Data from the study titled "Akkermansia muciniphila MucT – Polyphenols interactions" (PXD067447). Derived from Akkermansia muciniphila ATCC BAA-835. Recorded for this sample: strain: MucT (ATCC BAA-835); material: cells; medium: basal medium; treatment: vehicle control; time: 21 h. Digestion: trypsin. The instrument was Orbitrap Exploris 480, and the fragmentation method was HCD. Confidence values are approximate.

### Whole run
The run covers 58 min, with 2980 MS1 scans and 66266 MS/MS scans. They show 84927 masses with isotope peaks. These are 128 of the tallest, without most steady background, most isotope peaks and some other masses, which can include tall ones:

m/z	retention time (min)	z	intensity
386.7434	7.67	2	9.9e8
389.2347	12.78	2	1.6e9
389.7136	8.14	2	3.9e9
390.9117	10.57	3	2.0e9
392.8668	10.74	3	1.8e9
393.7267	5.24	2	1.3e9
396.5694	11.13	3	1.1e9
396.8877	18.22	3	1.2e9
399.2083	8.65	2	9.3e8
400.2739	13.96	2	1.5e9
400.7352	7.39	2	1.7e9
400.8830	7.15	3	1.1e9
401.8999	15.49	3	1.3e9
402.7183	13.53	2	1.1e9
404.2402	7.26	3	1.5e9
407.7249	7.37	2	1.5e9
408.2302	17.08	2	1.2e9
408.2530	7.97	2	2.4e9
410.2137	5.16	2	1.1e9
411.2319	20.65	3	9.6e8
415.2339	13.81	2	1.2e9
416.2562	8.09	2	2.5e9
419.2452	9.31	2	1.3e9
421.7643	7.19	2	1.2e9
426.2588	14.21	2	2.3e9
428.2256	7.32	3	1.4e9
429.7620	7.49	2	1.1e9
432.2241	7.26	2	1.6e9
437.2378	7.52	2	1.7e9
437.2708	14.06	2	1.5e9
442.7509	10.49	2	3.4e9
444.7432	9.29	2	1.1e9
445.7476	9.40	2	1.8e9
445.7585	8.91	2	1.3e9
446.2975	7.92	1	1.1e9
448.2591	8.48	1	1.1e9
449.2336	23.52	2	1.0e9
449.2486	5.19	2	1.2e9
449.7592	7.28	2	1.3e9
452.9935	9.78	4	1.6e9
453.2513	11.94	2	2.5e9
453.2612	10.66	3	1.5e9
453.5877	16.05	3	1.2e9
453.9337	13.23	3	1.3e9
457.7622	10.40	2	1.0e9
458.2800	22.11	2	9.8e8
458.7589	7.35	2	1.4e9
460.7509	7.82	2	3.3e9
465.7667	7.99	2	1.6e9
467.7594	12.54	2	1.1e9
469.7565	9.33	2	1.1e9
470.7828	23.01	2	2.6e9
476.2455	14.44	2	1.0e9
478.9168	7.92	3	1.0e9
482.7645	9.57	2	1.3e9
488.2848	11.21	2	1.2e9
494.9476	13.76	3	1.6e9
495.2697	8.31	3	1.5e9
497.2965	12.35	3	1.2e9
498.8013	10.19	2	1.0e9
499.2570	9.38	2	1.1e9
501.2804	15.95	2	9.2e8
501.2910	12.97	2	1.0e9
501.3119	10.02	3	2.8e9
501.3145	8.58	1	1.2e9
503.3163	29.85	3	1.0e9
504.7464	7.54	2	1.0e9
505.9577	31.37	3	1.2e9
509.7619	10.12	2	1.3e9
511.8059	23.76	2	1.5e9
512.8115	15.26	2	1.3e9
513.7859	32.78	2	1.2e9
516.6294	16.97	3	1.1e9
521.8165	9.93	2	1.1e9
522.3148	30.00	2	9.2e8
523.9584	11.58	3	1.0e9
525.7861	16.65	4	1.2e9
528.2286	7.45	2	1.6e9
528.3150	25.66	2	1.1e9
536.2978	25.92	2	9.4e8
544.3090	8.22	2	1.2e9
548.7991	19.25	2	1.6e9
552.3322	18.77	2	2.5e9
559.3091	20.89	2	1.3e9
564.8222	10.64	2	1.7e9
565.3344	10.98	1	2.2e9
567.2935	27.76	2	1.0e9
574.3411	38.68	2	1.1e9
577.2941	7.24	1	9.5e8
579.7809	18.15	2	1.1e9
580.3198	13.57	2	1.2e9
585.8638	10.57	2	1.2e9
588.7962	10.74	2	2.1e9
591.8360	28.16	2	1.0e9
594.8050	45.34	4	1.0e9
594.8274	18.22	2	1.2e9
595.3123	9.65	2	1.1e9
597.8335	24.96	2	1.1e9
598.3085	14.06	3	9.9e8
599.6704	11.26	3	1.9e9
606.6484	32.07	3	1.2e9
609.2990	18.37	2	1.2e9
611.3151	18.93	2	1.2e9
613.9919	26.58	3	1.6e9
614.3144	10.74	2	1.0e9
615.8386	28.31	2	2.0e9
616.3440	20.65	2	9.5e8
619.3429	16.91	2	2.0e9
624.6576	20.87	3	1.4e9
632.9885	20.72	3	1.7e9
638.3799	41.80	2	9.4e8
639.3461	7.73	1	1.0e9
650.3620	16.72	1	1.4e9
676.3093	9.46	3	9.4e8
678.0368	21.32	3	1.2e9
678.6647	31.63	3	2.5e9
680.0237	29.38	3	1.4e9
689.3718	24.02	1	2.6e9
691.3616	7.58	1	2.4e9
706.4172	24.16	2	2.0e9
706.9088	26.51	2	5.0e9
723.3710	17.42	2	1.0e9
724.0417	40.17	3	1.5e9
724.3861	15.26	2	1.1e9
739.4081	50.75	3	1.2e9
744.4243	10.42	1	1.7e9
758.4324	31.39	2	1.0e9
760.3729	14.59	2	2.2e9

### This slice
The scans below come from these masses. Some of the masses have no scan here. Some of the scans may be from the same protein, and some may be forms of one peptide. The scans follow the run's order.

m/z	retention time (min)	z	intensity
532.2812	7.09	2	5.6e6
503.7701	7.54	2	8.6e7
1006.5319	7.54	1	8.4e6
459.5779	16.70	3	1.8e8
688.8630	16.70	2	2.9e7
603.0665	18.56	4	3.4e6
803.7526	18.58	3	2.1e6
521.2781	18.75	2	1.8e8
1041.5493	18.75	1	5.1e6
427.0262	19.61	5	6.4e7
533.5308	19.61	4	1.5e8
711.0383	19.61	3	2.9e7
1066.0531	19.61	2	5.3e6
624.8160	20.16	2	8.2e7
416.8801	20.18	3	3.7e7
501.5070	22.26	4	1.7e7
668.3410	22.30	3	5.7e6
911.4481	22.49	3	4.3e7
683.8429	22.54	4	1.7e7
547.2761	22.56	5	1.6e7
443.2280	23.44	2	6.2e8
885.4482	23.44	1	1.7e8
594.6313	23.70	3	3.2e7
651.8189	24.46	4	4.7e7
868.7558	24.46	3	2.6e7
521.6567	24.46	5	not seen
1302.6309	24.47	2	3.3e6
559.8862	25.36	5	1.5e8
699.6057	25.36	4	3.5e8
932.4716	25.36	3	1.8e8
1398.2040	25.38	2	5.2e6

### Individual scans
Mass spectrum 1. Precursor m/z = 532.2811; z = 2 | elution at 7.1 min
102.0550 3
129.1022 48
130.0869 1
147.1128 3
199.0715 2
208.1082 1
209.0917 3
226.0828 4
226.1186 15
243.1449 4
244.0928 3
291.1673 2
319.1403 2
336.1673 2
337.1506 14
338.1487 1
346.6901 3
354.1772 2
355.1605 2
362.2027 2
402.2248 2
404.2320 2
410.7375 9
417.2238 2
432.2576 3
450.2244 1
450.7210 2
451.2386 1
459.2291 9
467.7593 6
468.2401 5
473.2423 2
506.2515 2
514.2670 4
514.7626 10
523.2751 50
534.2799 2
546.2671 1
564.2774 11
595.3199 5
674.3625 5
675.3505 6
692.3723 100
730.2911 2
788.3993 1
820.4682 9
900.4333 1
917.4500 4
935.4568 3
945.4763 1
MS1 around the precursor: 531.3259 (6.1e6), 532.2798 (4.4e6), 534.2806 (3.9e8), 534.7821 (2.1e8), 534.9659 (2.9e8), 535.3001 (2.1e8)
Peaks accounted for: y1 147.11 | y3 432.26 | y4 595.32 | y5 692.37 | y5^2 346.69 | y6 820.47 | y6^2 410.74 | y7^2 467.76 | b2 244.09 | b6 788.40 | b7 917.45 | b7^2 459.23 | y1-H2O 129.10 | y1-NH3 130.09 | y5-H2O 674.36 | y5-NH3 675.35 | y6-NH3^2 402.22 | b2-H2O 226.08 | b3-H2O 354.18 | b3-NH3 355.16 | b4-H2O^2 226.12 | b7-H2O^2 450.22 | a1 102.06 | precursor-H2O^2 523.28 | internal-NK 243.14 | internal-PYR 417.22 | internal-PYRE 546.27
Interpretation: ENKPYREK
ID confidence: 99%
Runners-up: none
From: beta-N-acetylhexosaminidase (Amuc_1032, B2UQX3)

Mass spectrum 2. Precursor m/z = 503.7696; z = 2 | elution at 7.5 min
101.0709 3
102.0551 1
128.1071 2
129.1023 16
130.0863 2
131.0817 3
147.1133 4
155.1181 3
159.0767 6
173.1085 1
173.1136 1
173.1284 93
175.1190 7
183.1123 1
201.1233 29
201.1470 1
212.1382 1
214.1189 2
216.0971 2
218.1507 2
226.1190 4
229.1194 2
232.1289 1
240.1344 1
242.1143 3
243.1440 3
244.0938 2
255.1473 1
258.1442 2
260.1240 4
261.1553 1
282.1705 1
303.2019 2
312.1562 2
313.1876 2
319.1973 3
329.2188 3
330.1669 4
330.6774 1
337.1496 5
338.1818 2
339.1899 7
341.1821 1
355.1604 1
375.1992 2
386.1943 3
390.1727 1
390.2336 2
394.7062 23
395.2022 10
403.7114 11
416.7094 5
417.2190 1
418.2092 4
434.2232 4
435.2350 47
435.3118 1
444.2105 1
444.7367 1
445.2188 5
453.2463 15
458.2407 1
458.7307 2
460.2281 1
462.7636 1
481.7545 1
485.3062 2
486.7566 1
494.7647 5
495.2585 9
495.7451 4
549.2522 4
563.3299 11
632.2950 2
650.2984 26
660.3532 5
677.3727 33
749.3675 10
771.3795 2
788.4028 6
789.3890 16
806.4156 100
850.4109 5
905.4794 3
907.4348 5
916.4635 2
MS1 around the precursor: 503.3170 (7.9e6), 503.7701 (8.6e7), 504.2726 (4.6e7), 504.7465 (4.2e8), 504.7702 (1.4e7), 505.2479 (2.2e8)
Peaks accounted for: y1 175.12 | y2 338.18 | y3 435.24 | y4 563.33 | y4^2 282.17 | y5 677.37 | y5^2 339.19 | y6 806.42 | y6^2 403.71 | y7 905.48 | y7^2 453.25 | b2 201.12 | b3 330.17 | b4 444.21 | b7^2 416.71 | y3-NH3 418.21 | y5-NH3^2 330.68 | y6-H2O 788.40 | y6-NH3 789.39 | y6-H2O^2 394.71 | y6-NH3^2 395.20 | y7-NH3^2 444.74 | b2-H2O 183.11 | b3-H2O 312.16 | a2 173.13 | precursor-H2O^2 494.76 | precursor-NH3^2 495.26 | internal-EN-CO 216.10 | internal-VE 229.12 | internal-NK 243.14 | internal-EN 244.09 | immonium E 102.06
Interpretation: TVENKPYR
ID confidence: 99%
Runners-up: none
From: beta-N-acetylhexosaminidase (Amuc_1032, B2UQX3)
Probable second peptide in the scan: TGTVTDDTAK, 2+, precursor 504.75. Ions: y1 147.11 | b2 159.08 | y2 218.15 | b3 260.12 | y3 319.20 | y4 434.22 | y5 549.25 | y6 650.30 | y7 749.37 | y8 850.41 | y9 907.43

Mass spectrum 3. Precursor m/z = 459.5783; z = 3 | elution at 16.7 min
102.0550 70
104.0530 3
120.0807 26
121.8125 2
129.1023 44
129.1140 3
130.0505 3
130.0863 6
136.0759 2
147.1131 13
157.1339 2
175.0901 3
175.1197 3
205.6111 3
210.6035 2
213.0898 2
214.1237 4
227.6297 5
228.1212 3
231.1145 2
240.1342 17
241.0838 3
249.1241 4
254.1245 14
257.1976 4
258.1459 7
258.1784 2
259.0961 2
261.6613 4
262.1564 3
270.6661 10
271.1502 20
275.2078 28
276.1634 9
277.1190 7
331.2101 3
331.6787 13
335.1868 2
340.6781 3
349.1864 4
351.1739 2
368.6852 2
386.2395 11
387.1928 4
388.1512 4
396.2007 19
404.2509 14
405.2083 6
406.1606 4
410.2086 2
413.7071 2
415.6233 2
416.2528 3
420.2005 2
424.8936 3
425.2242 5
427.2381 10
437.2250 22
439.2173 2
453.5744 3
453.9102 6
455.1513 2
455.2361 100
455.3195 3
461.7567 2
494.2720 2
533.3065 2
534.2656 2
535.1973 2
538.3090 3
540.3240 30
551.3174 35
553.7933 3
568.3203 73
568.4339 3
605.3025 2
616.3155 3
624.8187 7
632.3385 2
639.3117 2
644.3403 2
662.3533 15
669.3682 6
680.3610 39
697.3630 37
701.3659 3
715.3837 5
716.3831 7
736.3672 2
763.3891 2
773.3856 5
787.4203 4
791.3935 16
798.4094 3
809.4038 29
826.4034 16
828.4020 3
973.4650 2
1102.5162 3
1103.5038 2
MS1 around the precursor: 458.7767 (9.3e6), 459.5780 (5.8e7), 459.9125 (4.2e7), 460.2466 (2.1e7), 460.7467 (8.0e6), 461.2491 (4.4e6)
Peaks accounted for: y1 147.11 | y2 275.21 | y3 404.25 | y4 551.32 | y4^2 276.16 | y5 680.36 | y6 809.40 | y6^2 405.21 | y9^2 553.79 | b2 271.15 | b4 455.24 | b4^2 228.12 | b5 568.32 | b6 697.36 | b6^2 349.19 | b7 826.40 | b7^2 413.71 | b8 973.47 | b9 1102.52 | y1-H2O 129.10 | y1-NH3 130.09 | y2-H2O 257.20 | y2-NH3 258.18 | y3-H2O 386.24 | y4-H2O 533.31 | y5-H2O 662.35 | y5-H2O^2 331.68 | y6-H2O 791.39 | y6-H2O^2 396.20 | b2-NH3 254.12 | b3-NH3 351.17 | b4-H2O 437.23 | a4 427.24 | a5 540.32 | a6 669.37 | a7 798.41 | precursor-H2O^3 453.57 | internal-EK-H2O 240.13 | internal-EF-CO 249.12 | internal-EK 258.15 | internal-EF 277.12 | internal-EEF-H2O 388.15 | internal-EEF 406.16 | immonium E 102.06 | immonium F 120.08 | immonium R 129.11
Interpretation: NRPSLEEFEKK
ID confidence: 99%
Runners-up: none
From: beta-N-acetylhexosaminidase (Amuc_1032, B2UQX3)

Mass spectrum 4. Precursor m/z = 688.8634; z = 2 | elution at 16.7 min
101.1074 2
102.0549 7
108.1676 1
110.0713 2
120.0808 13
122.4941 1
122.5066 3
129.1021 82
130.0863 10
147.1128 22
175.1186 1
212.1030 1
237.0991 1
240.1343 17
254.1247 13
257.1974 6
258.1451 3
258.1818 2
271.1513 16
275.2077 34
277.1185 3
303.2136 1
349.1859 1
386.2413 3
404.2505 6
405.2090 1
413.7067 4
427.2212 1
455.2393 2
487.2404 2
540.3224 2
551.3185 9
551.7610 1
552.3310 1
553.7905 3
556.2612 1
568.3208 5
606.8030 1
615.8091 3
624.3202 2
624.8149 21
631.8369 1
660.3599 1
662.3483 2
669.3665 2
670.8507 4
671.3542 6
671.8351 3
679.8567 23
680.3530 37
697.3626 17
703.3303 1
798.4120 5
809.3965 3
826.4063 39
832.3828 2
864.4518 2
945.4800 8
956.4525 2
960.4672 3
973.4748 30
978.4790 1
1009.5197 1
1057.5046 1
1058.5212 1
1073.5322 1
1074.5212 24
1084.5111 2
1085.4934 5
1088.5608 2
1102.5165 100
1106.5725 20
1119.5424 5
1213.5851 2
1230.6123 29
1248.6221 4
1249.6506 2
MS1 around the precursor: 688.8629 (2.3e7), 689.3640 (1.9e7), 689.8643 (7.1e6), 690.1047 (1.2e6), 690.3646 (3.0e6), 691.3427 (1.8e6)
The same neutral mass as scan 3, in a different charge state and at about the same time. The peaks in common include scan 3's b9, y1, y2, y3, y4, y6, y6^2 and y9^2.
Peaks accounted for: y1 147.11 | y2 275.21 | y3 404.25 | y4 551.32 | y6 809.40 | y6^2 405.21 | y8 1009.52 | y9 1106.57 | y9^2 553.79 | y10^2 631.84 | b2 271.15 | b4 455.24 | b5 568.32 | b6 697.36 | b6^2 349.19 | b7 826.41 | b7^2 413.71 | b8 973.47 | b8^2 487.24 | b9 1102.52 | b9^2 551.76 | b10 1230.61 | b10^2 615.81 | y1-H2O 129.10 | y1-NH3 130.09 | y2-H2O 257.20 | y2-NH3 258.18 | y3-H2O 386.24 | y5-H2O 662.35 | y9-H2O 1088.56 | b2-NH3 254.12 | b8-NH3 956.45 | b9-H2O 1084.51 | b9-NH3 1085.49 | b10-NH3 1213.59 | b10-H2O^2 606.80 | a5 540.32 | a6 669.37 | a7 798.41 | a8 945.48 | a9 1074.52 | precursor-H2O^2 679.86 | internal-EK-H2O 240.13 | internal-EK 258.15 | internal-EF 277.12 | internal-PSLE 427.22 | internal-PSLEE 556.26 | internal-PSLEEF 703.33 | immonium K 101.11 | immonium E 102.05 | immonium F 120.08 | precursor-H2O^2 M+1 680.35
Interpretation: NRPSLEEFEKK
ID confidence: 99%
Runners-up: none
From: beta-N-acetylhexosaminidase (Amuc_1032, B2UQX3)

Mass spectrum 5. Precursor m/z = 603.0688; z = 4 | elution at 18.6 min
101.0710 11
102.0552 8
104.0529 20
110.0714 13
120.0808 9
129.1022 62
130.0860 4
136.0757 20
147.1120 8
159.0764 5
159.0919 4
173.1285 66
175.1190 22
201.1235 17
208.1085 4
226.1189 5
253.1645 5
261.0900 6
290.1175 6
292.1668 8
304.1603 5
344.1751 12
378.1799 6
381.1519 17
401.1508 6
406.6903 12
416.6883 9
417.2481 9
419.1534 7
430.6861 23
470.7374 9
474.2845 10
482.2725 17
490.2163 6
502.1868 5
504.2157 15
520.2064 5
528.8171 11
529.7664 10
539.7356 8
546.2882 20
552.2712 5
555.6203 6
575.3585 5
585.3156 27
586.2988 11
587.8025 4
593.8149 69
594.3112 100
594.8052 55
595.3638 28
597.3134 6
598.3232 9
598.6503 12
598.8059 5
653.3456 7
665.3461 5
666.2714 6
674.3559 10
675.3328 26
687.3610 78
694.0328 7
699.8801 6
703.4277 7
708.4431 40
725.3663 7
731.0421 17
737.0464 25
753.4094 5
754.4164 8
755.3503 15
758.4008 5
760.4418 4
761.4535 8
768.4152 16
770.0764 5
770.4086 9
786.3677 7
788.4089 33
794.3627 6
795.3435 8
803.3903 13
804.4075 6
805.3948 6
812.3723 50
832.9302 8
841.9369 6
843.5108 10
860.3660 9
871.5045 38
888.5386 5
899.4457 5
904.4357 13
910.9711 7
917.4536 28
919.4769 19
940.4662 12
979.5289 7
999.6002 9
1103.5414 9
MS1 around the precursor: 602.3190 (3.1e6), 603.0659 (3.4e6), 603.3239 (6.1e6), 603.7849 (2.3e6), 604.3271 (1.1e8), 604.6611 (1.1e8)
Peaks accounted for: y1 175.12 | y2 304.16 | y3 417.25 | y4 546.29 | y5 675.33 | y6 803.39 | y7 904.44 | y14^2 919.48 | y16^3 694.03 | y17^3 737.05 | y18^3 770.08 | b2 201.12 | b12^2 753.41 | y6-NH3 786.37 | y14-NH3^2 910.97 | a2 173.13 | precursor-NH3^4 598.81 | immonium Q 101.07 | immonium E 102.06 | immonium F 120.08 | immonium Y 136.08 | y18^3 M+1 770.41
Interpretation: TVENKPYREKFITQEEIER
ID confidence: 99%
Runners-up: none
From: beta-N-acetylhexosaminidase (Amuc_1032, B2UQX3)

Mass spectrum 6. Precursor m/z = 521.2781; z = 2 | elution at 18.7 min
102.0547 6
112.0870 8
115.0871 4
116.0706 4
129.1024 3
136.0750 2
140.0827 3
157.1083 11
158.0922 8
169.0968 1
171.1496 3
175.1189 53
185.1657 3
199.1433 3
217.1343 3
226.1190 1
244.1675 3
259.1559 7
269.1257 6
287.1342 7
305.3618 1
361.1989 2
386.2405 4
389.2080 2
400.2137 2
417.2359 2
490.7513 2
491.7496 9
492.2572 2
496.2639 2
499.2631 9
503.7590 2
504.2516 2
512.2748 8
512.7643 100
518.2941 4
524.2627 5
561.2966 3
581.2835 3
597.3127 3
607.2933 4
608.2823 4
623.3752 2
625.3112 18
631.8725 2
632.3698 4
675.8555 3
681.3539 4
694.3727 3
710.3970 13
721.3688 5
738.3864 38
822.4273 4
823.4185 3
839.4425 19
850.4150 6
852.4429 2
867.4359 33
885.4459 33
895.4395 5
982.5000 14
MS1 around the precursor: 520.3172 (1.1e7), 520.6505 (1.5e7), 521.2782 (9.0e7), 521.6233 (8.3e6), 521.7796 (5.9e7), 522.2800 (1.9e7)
Peaks accounted for: y1 175.12 | y4 518.29 | y5 681.35 | y7 885.45 | b3 361.20 | b4 524.26 | b5 625.31 | b6 738.39 | b7 867.44 | y1-H2O 157.11 | y1-NH3 158.09 | y2-NH3 287.13 | y3-NH3 400.21 | b5-H2O 607.29 | b5-NH3 608.28 | b6-NH3 721.37 | b7-NH3 850.42 | a4 496.26 | a5 597.31 | a6 710.40 | a7 839.44 | precursor-H2O^2 512.27 | precursor-NH3^2 512.76 | immonium E 102.05 | immonium R-NH3 112.09 | immonium Y 136.08
Interpretation: RFGYTLER
ID confidence: 99%
Runners-up: none
From: beta-N-acetylhexosaminidase (Amuc_1032, B2UQX3)

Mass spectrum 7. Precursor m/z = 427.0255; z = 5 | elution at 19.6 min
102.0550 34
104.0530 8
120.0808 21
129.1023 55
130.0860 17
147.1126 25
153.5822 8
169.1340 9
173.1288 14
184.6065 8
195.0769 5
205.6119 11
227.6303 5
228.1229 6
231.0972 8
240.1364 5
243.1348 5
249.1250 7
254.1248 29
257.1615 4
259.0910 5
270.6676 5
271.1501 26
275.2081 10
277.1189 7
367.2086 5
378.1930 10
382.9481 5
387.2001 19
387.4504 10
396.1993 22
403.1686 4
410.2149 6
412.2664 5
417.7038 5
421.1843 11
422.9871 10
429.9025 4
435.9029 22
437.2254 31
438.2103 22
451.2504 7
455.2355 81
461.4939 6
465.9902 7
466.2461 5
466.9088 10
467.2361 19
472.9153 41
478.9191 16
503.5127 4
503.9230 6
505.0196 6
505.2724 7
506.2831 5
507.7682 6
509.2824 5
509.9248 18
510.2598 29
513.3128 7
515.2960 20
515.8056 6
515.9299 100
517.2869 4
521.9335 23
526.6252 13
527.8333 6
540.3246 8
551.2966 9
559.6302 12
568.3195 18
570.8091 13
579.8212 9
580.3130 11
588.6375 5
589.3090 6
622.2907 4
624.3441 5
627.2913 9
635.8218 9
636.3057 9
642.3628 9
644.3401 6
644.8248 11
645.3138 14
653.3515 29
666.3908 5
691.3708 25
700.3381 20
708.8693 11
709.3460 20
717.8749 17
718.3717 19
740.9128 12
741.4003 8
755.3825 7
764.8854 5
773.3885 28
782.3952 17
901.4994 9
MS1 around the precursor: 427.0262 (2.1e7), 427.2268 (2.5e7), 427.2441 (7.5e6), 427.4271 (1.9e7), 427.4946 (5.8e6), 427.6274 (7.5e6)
Against scan 3, this peptide measures about 754.38 Da heavier. Recurring here: that scan's b2, b4, b4^2, b5, y1 and y2. Shifted by that mass, divided by the ion's charge: scan 3's y4^2 to 653.35 (y10^2 here), y6^2 to 782.40 (y12^2 here).
Peaks accounted for: y1 147.11 | y2 275.21 | y3 412.27 | y4 513.31 | y4^2 257.16 | y5 642.36 | y6 773.39 | y6^2 387.20 | y7 901.50 | y7^2 451.25 | y8^2 515.30 | y9^2 579.82 | y10^2 653.35 | y10^3 435.90 | y11^2 717.87 | y11^3 478.92 | y12^2 782.40 | y12^3 521.93 | y13^3 559.63 | y14^3 588.64 | b2 271.15 | b3^2 184.61 | b4 455.24 | b4^2 228.12 | b5 568.32 | y1-H2O 129.10 | y1-NH3 130.09 | y5-H2O 624.34 | y6-H2O 755.38 | y6-H2O^2 378.19 | y9-H2O^2 570.81 | y10-H2O^2 644.34 | y11-H2O^2 708.87 | b2-NH3 254.12 | b4-H2O 437.23 | b4-NH3 438.21 | b5-NH3 551.30 | a5 540.32 | internal-ET 231.10 | internal-LE 243.13 | internal-EF-CO 249.13 | internal-EE 259.09 | internal-EF 277.12 | internal-THK 367.21 | immonium E 102.06 | immonium M 104.05 | immonium F 120.08 | y11^2 M+1 718.37
Interpretation: NRPSLEEFEKKMETHKK
ID confidence: 99%
Runners-up: none
From: beta-N-acetylhexosaminidase (Amuc_1032, B2UQX3)

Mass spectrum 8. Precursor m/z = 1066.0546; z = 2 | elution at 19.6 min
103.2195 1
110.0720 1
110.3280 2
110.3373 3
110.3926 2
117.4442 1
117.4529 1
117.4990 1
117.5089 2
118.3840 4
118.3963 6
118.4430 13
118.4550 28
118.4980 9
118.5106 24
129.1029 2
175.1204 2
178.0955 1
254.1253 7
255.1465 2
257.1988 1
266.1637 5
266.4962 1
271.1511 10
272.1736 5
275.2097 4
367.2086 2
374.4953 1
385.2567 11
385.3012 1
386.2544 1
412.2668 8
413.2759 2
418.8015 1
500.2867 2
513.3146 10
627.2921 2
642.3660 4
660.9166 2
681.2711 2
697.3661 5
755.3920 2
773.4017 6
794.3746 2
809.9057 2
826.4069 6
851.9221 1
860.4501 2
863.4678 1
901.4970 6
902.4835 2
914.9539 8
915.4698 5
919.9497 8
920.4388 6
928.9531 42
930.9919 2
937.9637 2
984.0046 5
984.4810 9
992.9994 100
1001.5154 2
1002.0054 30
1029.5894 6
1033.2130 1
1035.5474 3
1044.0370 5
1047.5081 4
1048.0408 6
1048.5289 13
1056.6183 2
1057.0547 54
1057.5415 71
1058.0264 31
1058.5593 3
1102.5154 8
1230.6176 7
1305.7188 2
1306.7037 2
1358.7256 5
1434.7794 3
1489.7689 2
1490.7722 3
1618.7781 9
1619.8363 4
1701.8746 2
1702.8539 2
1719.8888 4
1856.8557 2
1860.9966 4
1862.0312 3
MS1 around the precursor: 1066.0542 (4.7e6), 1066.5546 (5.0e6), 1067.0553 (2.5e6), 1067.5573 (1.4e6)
Same neutral mass as scan 7, in a different charge state and at about the same time. Shared peaks include scan 7's b2, y2, y3, y4, y5, y6 and y7.
Peaks accounted for: y2 275.21 | y3 412.27 | y4 513.31 | y5 642.37 | y6 773.40 | y7 901.50 | y8 1029.59 | y10 1305.72 | y15^2 930.99 | b2 271.15 | b6 697.37 | b7 826.41 | b9 1102.52 | b10 1230.62 | b11 1358.73 | b12 1489.77 | b13 1618.78 | b13^2 809.91 | b15^2 928.95 | b16^2 993.00 | y1-H2O 129.10 | y2-H2O 257.20 | y6-H2O 755.39 | b2-NH3 254.13 | b14-NH3^2 851.92 | b15-H2O^2 919.95 | b15-NH3^2 920.44 | b16-H2O^2 984.00 | b16-NH3^2 984.48 | precursor-H2O^2 1057.05 | precursor-NH3^2 1057.54 | internal-HK 266.16 | internal-THK 367.21 | immonium H 110.07 | b12 M+1 1490.77
Interpretation: NRPSLEEFEKKMETHKK
ID confidence: 99%
Runners-up: none
From: beta-N-acetylhexosaminidase (Amuc_1032, B2UQX3)

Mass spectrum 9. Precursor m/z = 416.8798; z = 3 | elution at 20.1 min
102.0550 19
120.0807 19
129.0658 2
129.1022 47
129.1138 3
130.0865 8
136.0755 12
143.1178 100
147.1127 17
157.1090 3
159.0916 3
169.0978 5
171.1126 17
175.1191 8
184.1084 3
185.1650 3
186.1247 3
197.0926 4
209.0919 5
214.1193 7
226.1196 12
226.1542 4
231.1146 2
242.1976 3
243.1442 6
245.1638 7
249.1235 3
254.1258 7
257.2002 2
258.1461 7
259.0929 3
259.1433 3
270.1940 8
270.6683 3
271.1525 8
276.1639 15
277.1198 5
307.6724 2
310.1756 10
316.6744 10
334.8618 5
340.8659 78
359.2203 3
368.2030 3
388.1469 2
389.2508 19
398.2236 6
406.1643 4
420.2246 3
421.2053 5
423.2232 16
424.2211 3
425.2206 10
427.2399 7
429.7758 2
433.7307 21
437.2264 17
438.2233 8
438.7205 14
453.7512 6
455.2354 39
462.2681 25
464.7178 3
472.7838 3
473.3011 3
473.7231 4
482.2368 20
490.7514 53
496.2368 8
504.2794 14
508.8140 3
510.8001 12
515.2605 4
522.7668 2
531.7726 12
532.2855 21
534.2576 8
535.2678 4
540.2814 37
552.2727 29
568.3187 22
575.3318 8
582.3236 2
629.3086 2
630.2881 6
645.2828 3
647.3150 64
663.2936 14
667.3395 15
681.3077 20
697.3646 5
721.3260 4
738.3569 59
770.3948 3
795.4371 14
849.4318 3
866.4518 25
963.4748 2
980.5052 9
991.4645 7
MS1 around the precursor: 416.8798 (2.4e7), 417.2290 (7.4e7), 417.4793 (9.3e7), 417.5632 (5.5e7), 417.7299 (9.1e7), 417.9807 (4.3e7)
Compared with scan 4, this peptide measures about 128.09 Da lighter. The peaks in common include scan 4's b2, b4, b5, b6 and y1. Moved by the same mass: scan 4's y4 to 423.22 (y3 here), y6 to 681.31 (y5 here).
Peaks accounted for: y1 147.11 | y3 423.22 | y5 681.31 | b2 271.15 | b3 368.20 | b4 455.24 | b5 568.32 | b6 697.36 | y1-H2O 129.10 | y1-NH3 130.09 | y2-H2O 258.15 | y4-H2O 534.26 | y5-H2O 663.29 | b2-NH3 254.13 | b4-H2O 437.23 | a4 427.24 | immonium E 102.06 | immonium F 120.08 | immonium R 129.11
Interpretation: NRPSLEEFEK
ID confidence: 99%
Runners-up: none
From: beta-N-acetylhexosaminidase (Amuc_1032, B2UQX3)
Probable second peptide in the scan: RLFDDPKKYDLTR, 4+, precursor 417.48. Ions: y1 175.12 | b2 270.19 | y2 276.16 | y3 389.25 | y4 504.28 | b4 532.29 | b5 647.32 | y5 667.34 | y6 795.44

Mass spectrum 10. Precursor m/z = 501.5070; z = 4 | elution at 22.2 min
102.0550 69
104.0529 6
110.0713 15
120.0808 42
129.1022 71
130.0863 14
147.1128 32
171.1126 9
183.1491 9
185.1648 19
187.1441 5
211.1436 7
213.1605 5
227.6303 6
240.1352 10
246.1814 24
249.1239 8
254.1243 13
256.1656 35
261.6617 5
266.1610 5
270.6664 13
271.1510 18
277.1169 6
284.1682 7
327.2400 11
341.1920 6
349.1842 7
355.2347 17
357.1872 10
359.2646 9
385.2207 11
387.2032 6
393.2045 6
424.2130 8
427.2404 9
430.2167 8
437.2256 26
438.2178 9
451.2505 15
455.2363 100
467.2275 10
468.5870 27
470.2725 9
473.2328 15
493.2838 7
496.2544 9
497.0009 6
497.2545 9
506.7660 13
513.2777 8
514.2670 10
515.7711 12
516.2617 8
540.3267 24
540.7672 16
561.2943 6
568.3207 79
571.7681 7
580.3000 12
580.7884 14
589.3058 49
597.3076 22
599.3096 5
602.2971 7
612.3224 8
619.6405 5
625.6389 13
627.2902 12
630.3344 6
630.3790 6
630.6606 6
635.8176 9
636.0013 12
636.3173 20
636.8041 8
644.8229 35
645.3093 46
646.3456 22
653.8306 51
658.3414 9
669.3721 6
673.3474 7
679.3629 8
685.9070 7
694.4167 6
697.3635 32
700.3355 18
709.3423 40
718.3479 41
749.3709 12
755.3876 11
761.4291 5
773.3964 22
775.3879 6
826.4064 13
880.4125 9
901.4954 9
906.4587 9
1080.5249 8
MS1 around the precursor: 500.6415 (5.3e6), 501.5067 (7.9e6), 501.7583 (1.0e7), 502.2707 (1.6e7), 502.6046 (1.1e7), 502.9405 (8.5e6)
Relative to scan 7, the neutral mass is about 128.09 Da lighter. The peaks in common include that scan's b2, b4, b5 and y1. Moved by the same mass: scan 7's y3 to 284.17 (y2 here), y4 to 385.22 (y3 here), y5 to 514.27 (y4 here), y6 to 645.31 (y5 here), y7 to 773.40 (y6 here).
Peaks accounted for: y1 147.11 | y2 284.17 | y3 385.22 | y4 514.27 | y5 645.31 | y6 773.40 | y6^2 387.20 | y7 901.50 | y7^2 451.25 | y8^2 515.77 | y9^2 589.31 | y9^3 393.20 | y10^2 653.83 | y11^2 718.35 | y15^3 630.33 | b2 271.15 | b4 455.24 | b5 568.32 | b6 697.36 | b6^2 349.18 | b7 826.41 | b12^3 497.25 | b15^3 619.64 | y1-H2O 129.10 | y1-NH3 130.09 | y2-H2O 266.16 | y4-H2O 496.25 | y4-NH3^2 249.12 | y5-H2O 627.29 | y6-H2O 755.39 | y8-H2O^2 506.77 | y9-H2O^2 580.30 | y9-NH3^2 580.79 | y10-H2O^2 644.82 | y11-H2O^2 709.34 | b2-NH3 254.12 | b4-H2O 437.23 | b6-H2O 679.36 | a4 427.24 | a5 540.33 | a6 669.37 | precursor-H2O^4 497.00 | internal-EF 277.12 | immonium E 102.06 | immonium M 104.05 | immonium H 110.07 | immonium F 120.08
Interpretation: NRPSLEEFEKKMETHK
ID confidence: 99%
Runners-up: none
From: beta-N-acetylhexosaminidase (Amuc_1032, B2UQX3)
Probable second peptide in the scan: TPIITVMGHVDHGK, 3+, precursor 502.27. Ions: y3 341.19 | y7 749.37 | y8 880.41 | y10 1080.52

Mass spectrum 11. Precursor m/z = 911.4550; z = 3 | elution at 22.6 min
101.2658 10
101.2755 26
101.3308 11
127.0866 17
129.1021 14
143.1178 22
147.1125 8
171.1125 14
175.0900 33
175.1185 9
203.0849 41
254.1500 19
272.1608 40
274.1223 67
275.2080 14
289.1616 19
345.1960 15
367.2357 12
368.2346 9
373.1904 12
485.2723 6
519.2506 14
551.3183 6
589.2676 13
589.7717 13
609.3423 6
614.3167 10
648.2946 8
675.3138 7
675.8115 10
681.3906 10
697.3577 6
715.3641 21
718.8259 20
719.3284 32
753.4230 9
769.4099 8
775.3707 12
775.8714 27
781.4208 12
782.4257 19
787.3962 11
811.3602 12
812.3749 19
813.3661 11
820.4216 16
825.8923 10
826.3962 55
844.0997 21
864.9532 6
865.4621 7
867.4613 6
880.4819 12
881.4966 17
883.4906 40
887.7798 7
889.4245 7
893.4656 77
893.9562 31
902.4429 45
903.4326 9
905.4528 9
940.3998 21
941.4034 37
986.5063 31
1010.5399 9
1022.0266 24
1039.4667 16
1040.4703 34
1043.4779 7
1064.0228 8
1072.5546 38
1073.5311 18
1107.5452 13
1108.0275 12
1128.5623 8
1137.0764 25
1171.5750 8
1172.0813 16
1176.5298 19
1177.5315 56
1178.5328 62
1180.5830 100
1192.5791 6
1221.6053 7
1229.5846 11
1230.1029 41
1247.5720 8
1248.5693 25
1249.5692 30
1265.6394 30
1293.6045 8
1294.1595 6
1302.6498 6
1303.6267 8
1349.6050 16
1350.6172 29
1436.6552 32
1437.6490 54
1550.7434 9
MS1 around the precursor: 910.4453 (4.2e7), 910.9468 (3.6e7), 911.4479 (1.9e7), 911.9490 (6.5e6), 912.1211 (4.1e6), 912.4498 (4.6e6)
Relative to scan 3, the neutral mass is about 1355.63 Da heavier. The peaks in common include scan 3's y1, y2 and y4.
Peaks accounted for: y1 147.11 | y2 275.21 | y4 551.32 | y14^2 864.95 | y15^2 893.47 | y16^2 986.51 | y17^2 1022.03 | y18^2 1072.55 | y19^2 1137.08 | y20^2 1180.58 | y21^2 1230.10 | y21^3 820.42 | y22^2 1265.64 | y22^3 844.10 | y23^3 887.78 | b2 203.08 | b3 274.12 | b4 373.19 | b6 589.27 | b22^2 1229.58 | y1-H2O 129.10 | y18-NH3^2 1064.02 | y19-NH3^2 1128.56 | y20-H2O^2 1171.58 | y20-NH3^2 1172.08 | y21-NH3^2 1221.61 | a2 175.09 | a4 345.20 | precursor-H2O^3 905.45 | y14^2 M+1 865.46
Interpretation: AMAVSETAWGSHKNRPSLEEFEKK
ID confidence: 99%
Runners-up: none
From: beta-N-acetylhexosaminidase (Amuc_1032, B2UQX3)
Probable second peptide in the scan: GITISTAHVEYETENR, 2+, precursor 910.45. Ions: b2 171.11 | y1 175.12 | b3 272.16 | y2 289.16 | y4 519.25 | y5 648.29 | b8 781.42 | y6 811.36 | y7 940.40 | y8 1039.47 | y9 1176.53 | y10 1247.57

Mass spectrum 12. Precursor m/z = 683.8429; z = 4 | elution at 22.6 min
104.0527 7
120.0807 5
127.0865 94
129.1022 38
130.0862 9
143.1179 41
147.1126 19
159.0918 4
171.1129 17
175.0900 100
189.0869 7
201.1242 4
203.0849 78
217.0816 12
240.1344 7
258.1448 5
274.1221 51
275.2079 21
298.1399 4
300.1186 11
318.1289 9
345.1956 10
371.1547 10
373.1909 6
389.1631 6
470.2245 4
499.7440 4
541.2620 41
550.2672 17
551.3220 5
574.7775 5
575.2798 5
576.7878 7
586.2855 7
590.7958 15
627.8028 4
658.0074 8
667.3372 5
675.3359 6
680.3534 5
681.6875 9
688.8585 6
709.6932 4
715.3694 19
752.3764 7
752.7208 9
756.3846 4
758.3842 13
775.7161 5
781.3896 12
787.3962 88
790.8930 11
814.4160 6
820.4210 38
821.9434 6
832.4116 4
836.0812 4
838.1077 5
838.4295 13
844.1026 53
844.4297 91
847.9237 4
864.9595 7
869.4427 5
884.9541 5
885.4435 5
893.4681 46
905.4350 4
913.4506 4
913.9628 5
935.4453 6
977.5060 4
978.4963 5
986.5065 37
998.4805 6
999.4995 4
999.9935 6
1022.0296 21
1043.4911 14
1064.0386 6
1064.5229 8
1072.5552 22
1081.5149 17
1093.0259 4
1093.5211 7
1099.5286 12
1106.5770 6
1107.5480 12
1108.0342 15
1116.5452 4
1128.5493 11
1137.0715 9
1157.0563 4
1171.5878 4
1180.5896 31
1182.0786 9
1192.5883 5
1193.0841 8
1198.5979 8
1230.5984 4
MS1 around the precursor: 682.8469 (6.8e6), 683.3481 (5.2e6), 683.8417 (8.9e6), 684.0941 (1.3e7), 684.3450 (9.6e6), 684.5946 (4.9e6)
Same neutral mass as scan 11, at another charge and at about the same time. The peaks in common include that scan's y15^2, y16^2, y17^2, y18^2, y19^2, y20^2, y21^3 and y22^3.
Peaks accounted for: y1 147.11 | y2 275.21 | y4 551.32 | y5 680.35 | y9 1106.58 | y11^2 688.86 | y14^2 864.96 | y15^2 893.47 | y16^2 986.51 | y16^3 658.01 | y17^2 1022.03 | y17^3 681.69 | y18^2 1072.56 | y18^3 715.37 | y19^2 1137.07 | y19^3 758.38 | y20^2 1180.59 | y20^3 787.40 | y21^3 820.42 | y22^3 844.10 | b2 203.08 | b3 274.12 | b4 373.19 | b16^3 575.28 | y1-H2O 129.10 | y1-NH3 130.09 | y15-NH3^2 884.95 | y16-H2O^2 977.51 | y18-NH3^2 1064.04 | y19-NH3^2 1128.55 | y20-H2O^2 1171.59 | a2 175.09 | a4 345.20 | internal-AV-CO 143.12 | internal-AV 171.11 | internal-SE-CO 189.09 | internal-SL 201.12 | internal-SE 217.08 | internal-EK-H2O 240.13 | internal-EK 258.14 | internal-SET-H2O 300.12 | internal-SET 318.13 | immonium M 104.05 | immonium F 120.08 | immonium W 159.09 | y22^3 M+1 844.43
Interpretation: AMAVSETAWGSHKNRPSLEEFEKK
ID confidence: 99%
Runners-up: none
From: beta-N-acetylhexosaminidase (Amuc_1032, B2UQX3)

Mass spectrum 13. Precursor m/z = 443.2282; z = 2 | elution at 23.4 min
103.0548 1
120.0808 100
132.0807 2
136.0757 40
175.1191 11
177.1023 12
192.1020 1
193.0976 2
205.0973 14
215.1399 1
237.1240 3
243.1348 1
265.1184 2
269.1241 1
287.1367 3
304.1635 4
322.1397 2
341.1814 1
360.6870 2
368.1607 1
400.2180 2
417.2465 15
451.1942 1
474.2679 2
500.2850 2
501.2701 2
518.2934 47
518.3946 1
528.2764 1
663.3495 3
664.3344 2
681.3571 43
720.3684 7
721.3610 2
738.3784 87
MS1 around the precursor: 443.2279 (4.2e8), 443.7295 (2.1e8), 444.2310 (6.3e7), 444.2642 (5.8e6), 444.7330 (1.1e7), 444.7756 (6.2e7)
Against scan 6, this peptide measures about 156.10 Da lighter. Shared peaks include that scan's y1, y4 and y5. Moved by the same mass: scan 6's b3 to 205.10 (b2 here), b4 to 368.16 (b3 here).
Peaks accounted for: y1 175.12 | y2 304.16 | y3 417.25 | y4 518.29 | y5 681.36 | y5^2 341.18 | y6 738.38 | b2 205.10 | b3 368.16 | y2-NH3 287.14 | y3-NH3 400.22 | y4-H2O 500.29 | y4-NH3 501.27 | y5-H2O 663.35 | y5-NH3 664.33 | y6-H2O 720.37 | y6-H2O^2 360.69 | b4-H2O 451.19 | a2 177.10 | internal-TL 215.14 | internal-YT-CO 237.12 | internal-LE 243.13 | internal-YT 265.12 | internal-GYT 322.14 | immonium F 120.08 | immonium Y 136.08
Interpretation: FGYTLER
ID confidence: 99%
Runners-up: none
From: beta-N-acetylhexosaminidase (Amuc_1032, B2UQX3)

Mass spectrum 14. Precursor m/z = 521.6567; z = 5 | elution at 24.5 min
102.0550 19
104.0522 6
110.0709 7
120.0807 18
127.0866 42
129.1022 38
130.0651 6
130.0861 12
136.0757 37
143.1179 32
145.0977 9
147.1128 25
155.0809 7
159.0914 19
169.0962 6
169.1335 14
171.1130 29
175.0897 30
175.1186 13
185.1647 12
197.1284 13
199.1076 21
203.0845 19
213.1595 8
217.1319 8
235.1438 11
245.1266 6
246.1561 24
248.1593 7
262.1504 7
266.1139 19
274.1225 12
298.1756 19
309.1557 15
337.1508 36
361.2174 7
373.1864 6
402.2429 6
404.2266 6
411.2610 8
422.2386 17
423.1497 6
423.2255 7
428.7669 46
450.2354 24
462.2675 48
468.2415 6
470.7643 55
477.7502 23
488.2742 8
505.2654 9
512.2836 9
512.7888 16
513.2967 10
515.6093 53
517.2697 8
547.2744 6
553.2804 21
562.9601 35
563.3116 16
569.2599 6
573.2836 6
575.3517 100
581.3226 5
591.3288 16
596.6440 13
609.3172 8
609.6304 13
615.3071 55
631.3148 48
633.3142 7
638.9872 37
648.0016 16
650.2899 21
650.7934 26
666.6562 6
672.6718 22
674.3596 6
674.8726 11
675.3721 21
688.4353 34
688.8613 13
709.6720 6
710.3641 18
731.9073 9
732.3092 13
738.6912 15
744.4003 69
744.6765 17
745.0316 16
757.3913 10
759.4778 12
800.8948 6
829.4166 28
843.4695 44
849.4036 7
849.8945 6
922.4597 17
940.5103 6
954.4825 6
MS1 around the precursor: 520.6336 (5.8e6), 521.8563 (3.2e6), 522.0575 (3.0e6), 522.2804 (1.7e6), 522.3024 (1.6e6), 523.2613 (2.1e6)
Against scan 12, this peptide measures about 128.10 Da lighter. The peaks in common include that scan's b2, b3, b4 and y1. Shifted by that mass, divided by the ion's charge: that scan's y4 to 423.23 (y3 here), y15^2 to 829.42 (y14^2 here), y16^2 to 922.46 (y15^2 here), y16^3 to 615.31 (y15^3 here), y17^3 to 638.99 (y16^3 here).
Peaks accounted for: y1 147.11 | y3 423.23 | y11^2 688.86 | y12^2 757.39 | y12^3 505.27 | y14^2 829.42 | y14^3 553.28 | y15^2 922.46 | y15^3 615.31 | y16^3 638.99 | y17^3 672.67 | b2 203.08 | b3 274.12 | b4 373.19 | y1-H2O 129.10 | y1-NH3 130.09 | a2 175.09 | internal-PSL 298.18 | immonium E 102.06 | immonium M 104.05 | immonium H 110.07 | immonium F 120.08 | immonium W 159.09
Interpretation: AMAVSETAWGSHKNRPSLEEFEK
ID confidence: 99%
Runners-up: none
From: beta-N-acetylhexosaminidase (Amuc_1032, B2UQX3)

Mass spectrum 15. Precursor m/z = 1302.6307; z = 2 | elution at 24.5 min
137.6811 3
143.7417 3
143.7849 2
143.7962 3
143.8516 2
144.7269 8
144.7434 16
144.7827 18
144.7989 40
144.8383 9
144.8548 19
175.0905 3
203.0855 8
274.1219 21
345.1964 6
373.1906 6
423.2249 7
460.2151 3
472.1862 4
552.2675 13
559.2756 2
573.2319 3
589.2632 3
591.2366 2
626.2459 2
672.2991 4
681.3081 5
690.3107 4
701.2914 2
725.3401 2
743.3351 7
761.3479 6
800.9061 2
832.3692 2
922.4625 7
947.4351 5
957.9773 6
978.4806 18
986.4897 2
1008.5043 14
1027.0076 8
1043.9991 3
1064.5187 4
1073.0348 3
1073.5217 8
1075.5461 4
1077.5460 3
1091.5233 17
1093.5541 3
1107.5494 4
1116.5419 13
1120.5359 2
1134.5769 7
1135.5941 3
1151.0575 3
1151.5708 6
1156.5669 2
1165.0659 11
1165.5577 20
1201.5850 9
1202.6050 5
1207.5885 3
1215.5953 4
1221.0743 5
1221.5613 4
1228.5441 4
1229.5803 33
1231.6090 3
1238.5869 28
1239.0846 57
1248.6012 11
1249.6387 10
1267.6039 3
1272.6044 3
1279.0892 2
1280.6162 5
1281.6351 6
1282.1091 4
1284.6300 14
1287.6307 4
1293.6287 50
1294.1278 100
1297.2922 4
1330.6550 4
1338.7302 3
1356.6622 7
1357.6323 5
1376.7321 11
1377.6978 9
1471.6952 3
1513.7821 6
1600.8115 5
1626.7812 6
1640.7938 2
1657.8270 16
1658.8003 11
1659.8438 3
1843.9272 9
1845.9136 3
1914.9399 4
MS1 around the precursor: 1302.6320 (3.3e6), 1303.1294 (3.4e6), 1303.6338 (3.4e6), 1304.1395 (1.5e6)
Same neutral mass as scan 14, at another charge and at about the same time. Recurring here: that scan's b2, b3, b4, y3 and y15^2.
Peaks accounted for: y3 423.22 | y4 552.27 | y5 681.31 | y8 978.48 | y9 1134.58 | y10 1248.60 | y11 1376.73 | y12 1513.78 | y13 1600.81 | y13^2 800.91 | y14 1657.83 | y15 1843.93 | y15^2 922.46 | y16 1914.94 | y16^2 957.98 | y17^2 1008.50 | y18^2 1073.03 | y19^2 1116.54 | y21^2 1201.59 | b2 203.09 | b3 274.12 | b4 373.19 | b5 460.22 | b6 589.26 | b7 690.31 | b8 761.35 | b9 947.44 | b12 1228.54 | b13 1356.66 | b15 1626.78 | b19^2 1027.01 | b20^2 1091.52 | b21^2 1165.07 | b22^2 1229.58 | y10-NH3 1231.61 | y14-NH3 1640.79 | y18-NH3^2 1064.52 | y19-H2O^2 1107.55 | b7-H2O 672.30 | b8-H2O 743.34 | b22-NH3^2 1221.07 | a2 175.09 | a4 345.20 | precursor-H2O^2 1293.63 | precursor-NH3^2 1294.13 | b21^2 M+1 1165.56
Interpretation: AMAVSETAWGSHKNRPSLEEFEK
ID confidence: 99%
Runners-up: none
From: beta-N-acetylhexosaminidase (Amuc_1032, B2UQX3)

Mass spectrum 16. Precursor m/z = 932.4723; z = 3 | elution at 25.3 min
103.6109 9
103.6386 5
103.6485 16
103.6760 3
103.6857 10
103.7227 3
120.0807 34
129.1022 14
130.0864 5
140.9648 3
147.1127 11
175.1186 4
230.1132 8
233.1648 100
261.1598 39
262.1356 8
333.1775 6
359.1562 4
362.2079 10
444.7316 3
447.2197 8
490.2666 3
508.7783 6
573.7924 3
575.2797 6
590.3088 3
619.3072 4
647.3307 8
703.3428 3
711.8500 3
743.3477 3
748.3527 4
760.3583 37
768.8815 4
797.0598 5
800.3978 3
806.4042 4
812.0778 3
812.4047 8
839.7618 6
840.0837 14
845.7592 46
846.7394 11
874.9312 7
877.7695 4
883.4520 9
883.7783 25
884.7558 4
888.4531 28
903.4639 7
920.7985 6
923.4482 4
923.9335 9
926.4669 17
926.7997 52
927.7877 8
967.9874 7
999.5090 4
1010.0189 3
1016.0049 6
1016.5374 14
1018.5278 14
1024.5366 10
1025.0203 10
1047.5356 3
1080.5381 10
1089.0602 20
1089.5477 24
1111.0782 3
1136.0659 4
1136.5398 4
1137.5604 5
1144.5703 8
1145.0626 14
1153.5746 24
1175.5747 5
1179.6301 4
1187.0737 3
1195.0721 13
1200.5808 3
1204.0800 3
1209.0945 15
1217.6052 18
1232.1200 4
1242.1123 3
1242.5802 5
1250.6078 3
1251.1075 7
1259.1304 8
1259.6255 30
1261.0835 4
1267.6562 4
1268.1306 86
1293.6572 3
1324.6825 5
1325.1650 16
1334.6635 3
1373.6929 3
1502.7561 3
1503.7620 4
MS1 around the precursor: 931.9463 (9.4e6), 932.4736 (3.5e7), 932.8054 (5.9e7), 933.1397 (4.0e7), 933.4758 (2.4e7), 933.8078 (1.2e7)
Peaks accounted for: y1 147.11 | y2 262.14 | y3 333.18 | y4 447.22 | y5 575.28 | y6 703.34 | y7 760.36 | y8 888.45 | y8^2 444.73 | y9 1016.54 | y9^2 508.78 | y10 1179.63 | y10^2 590.31 | y11 1293.66 | y11^2 647.33 | y12^2 711.85 | y13^2 768.88 | y15^2 903.46 | y16^2 967.99 | y17^2 1024.54 | y18^2 1089.06 | y19^2 1153.57 | y20^2 1217.61 | y21^2 1268.13 | y21^3 845.76 | y22^2 1324.68 | y22^3 883.45 | b2 261.16 | b3 362.21 | b4 490.27 | b5 619.31 | b6 748.35 | b9^2 573.79 | b11 1373.69 | b12 1502.76 | b16^2 1018.53 | b18^2 1111.08 | b20^2 1232.12 | b21^2 1267.66 | b22^2 1325.17 | y1-H2O 129.10 | y1-NH3 130.09 | y9-NH3 999.51 | y17-NH3^2 1016.00 | y18-NH3^2 1080.54 | y19-H2O^2 1144.57 | y19-NH3^2 1145.06 | y20-NH3^2 1209.09 | y21-NH3^2 1259.63 | b13-NH3^2 800.40 | b16-NH3^2 1010.02 | b21-NH3^2 1259.13 | a2 233.16 | precursor-H2O^3 926.47 | precursor-NH3^3 926.80 | internal-TQ 230.11 | internal-TQE 359.16 | immonium F 120.08 | b12 M+1 1503.76
Interpretation: FITQEEIERINENYKKGQQNADK
ID confidence: 99%
Runners-up: none
From: beta-N-acetylhexosaminidase (Amuc_1032, B2UQX3)

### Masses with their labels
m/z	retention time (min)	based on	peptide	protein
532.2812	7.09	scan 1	ENKPYREK	beta-N-acetylhexosaminidase (B2UQX3)
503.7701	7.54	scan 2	TVENKPYR	beta-N-acetylhexosaminidase (B2UQX3)
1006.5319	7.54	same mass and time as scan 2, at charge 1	TVENKPYR	beta-N-acetylhexosaminidase (B2UQX3)
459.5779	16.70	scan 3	NRPSLEEFEKK	beta-N-acetylhexosaminidase (B2UQX3)
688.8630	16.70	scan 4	NRPSLEEFEKK	beta-N-acetylhexosaminidase (B2UQX3)
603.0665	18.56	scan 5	TVENKPYREKFITQEEIER	beta-N-acetylhexosaminidase (B2UQX3)
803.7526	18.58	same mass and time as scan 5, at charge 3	TVENKPYREKFITQEEIER	beta-N-acetylhexosaminidase (B2UQX3)
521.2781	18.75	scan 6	RFGYTLER	beta-N-acetylhexosaminidase (B2UQX3)
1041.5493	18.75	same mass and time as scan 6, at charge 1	RFGYTLER	beta-N-acetylhexosaminidase (B2UQX3)
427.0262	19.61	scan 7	NRPSLEEFEKKMETHKK	beta-N-acetylhexosaminidase (B2UQX3)
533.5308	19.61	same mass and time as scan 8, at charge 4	NRPSLEEFEKKMETHKK	beta-N-acetylhexosaminidase (B2UQX3)
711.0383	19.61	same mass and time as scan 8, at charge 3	NRPSLEEFEKKMETHKK	beta-N-acetylhexosaminidase (B2UQX3)
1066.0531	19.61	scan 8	NRPSLEEFEKKMETHKK	beta-N-acetylhexosaminidase (B2UQX3)
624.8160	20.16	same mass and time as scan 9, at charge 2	NRPSLEEFEK	beta-N-acetylhexosaminidase (B2UQX3)
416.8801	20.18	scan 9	NRPSLEEFEK	beta-N-acetylhexosaminidase (B2UQX3)
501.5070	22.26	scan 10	NRPSLEEFEKKMETHK	beta-N-acetylhexosaminidase (B2UQX3)
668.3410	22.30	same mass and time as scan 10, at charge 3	NRPSLEEFEKKMETHK	beta-N-acetylhexosaminidase (B2UQX3)
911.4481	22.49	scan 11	AMAVSETAWGSHKNRPSLEEFEKK	beta-N-acetylhexosaminidase (B2UQX3)
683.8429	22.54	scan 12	AMAVSETAWGSHKNRPSLEEFEKK	beta-N-acetylhexosaminidase (B2UQX3)
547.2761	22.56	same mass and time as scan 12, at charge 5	AMAVSETAWGSHKNRPSLEEFEKK	beta-N-acetylhexosaminidase (B2UQX3)
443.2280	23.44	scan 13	FGYTLER	beta-N-acetylhexosaminidase (B2UQX3)
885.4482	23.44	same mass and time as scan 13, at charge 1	FGYTLER	beta-N-acetylhexosaminidase (B2UQX3)
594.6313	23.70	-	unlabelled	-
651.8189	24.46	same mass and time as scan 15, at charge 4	AMAVSETAWGSHKNRPSLEEFEK	beta-N-acetylhexosaminidase (B2UQX3)
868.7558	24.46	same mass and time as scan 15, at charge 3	AMAVSETAWGSHKNRPSLEEFEK	beta-N-acetylhexosaminidase (B2UQX3)
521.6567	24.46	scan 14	AMAVSETAWGSHKNRPSLEEFEK	beta-N-acetylhexosaminidase (B2UQX3)
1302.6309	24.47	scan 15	AMAVSETAWGSHKNRPSLEEFEK	beta-N-acetylhexosaminidase (B2UQX3)
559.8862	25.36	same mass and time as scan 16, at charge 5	FITQEEIERINENYKKGQQNADK	beta-N-acetylhexosaminidase (B2UQX3)
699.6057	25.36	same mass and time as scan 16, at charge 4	FITQEEIERINENYKKGQQNADK	beta-N-acetylhexosaminidase (B2UQX3)
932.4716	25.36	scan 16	FITQEEIERINENYKKGQQNADK	beta-N-acetylhexosaminidase (B2UQX3)
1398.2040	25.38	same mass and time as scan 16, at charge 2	FITQEEIERINENYKKGQQNADK	beta-N-acetylhexosaminidase (B2UQX3)

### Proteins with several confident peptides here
- Scans 1, 2, 3, 4, 5, 6, 7, 8, 9, 10, 11, 12, 13, 14, 15 and 16: 12 peptides of beta-N-acetylhexosaminidase (Amuc_1032, B2UQX3). These scans cover residues 444-473 and 478-518 of its 518 residues.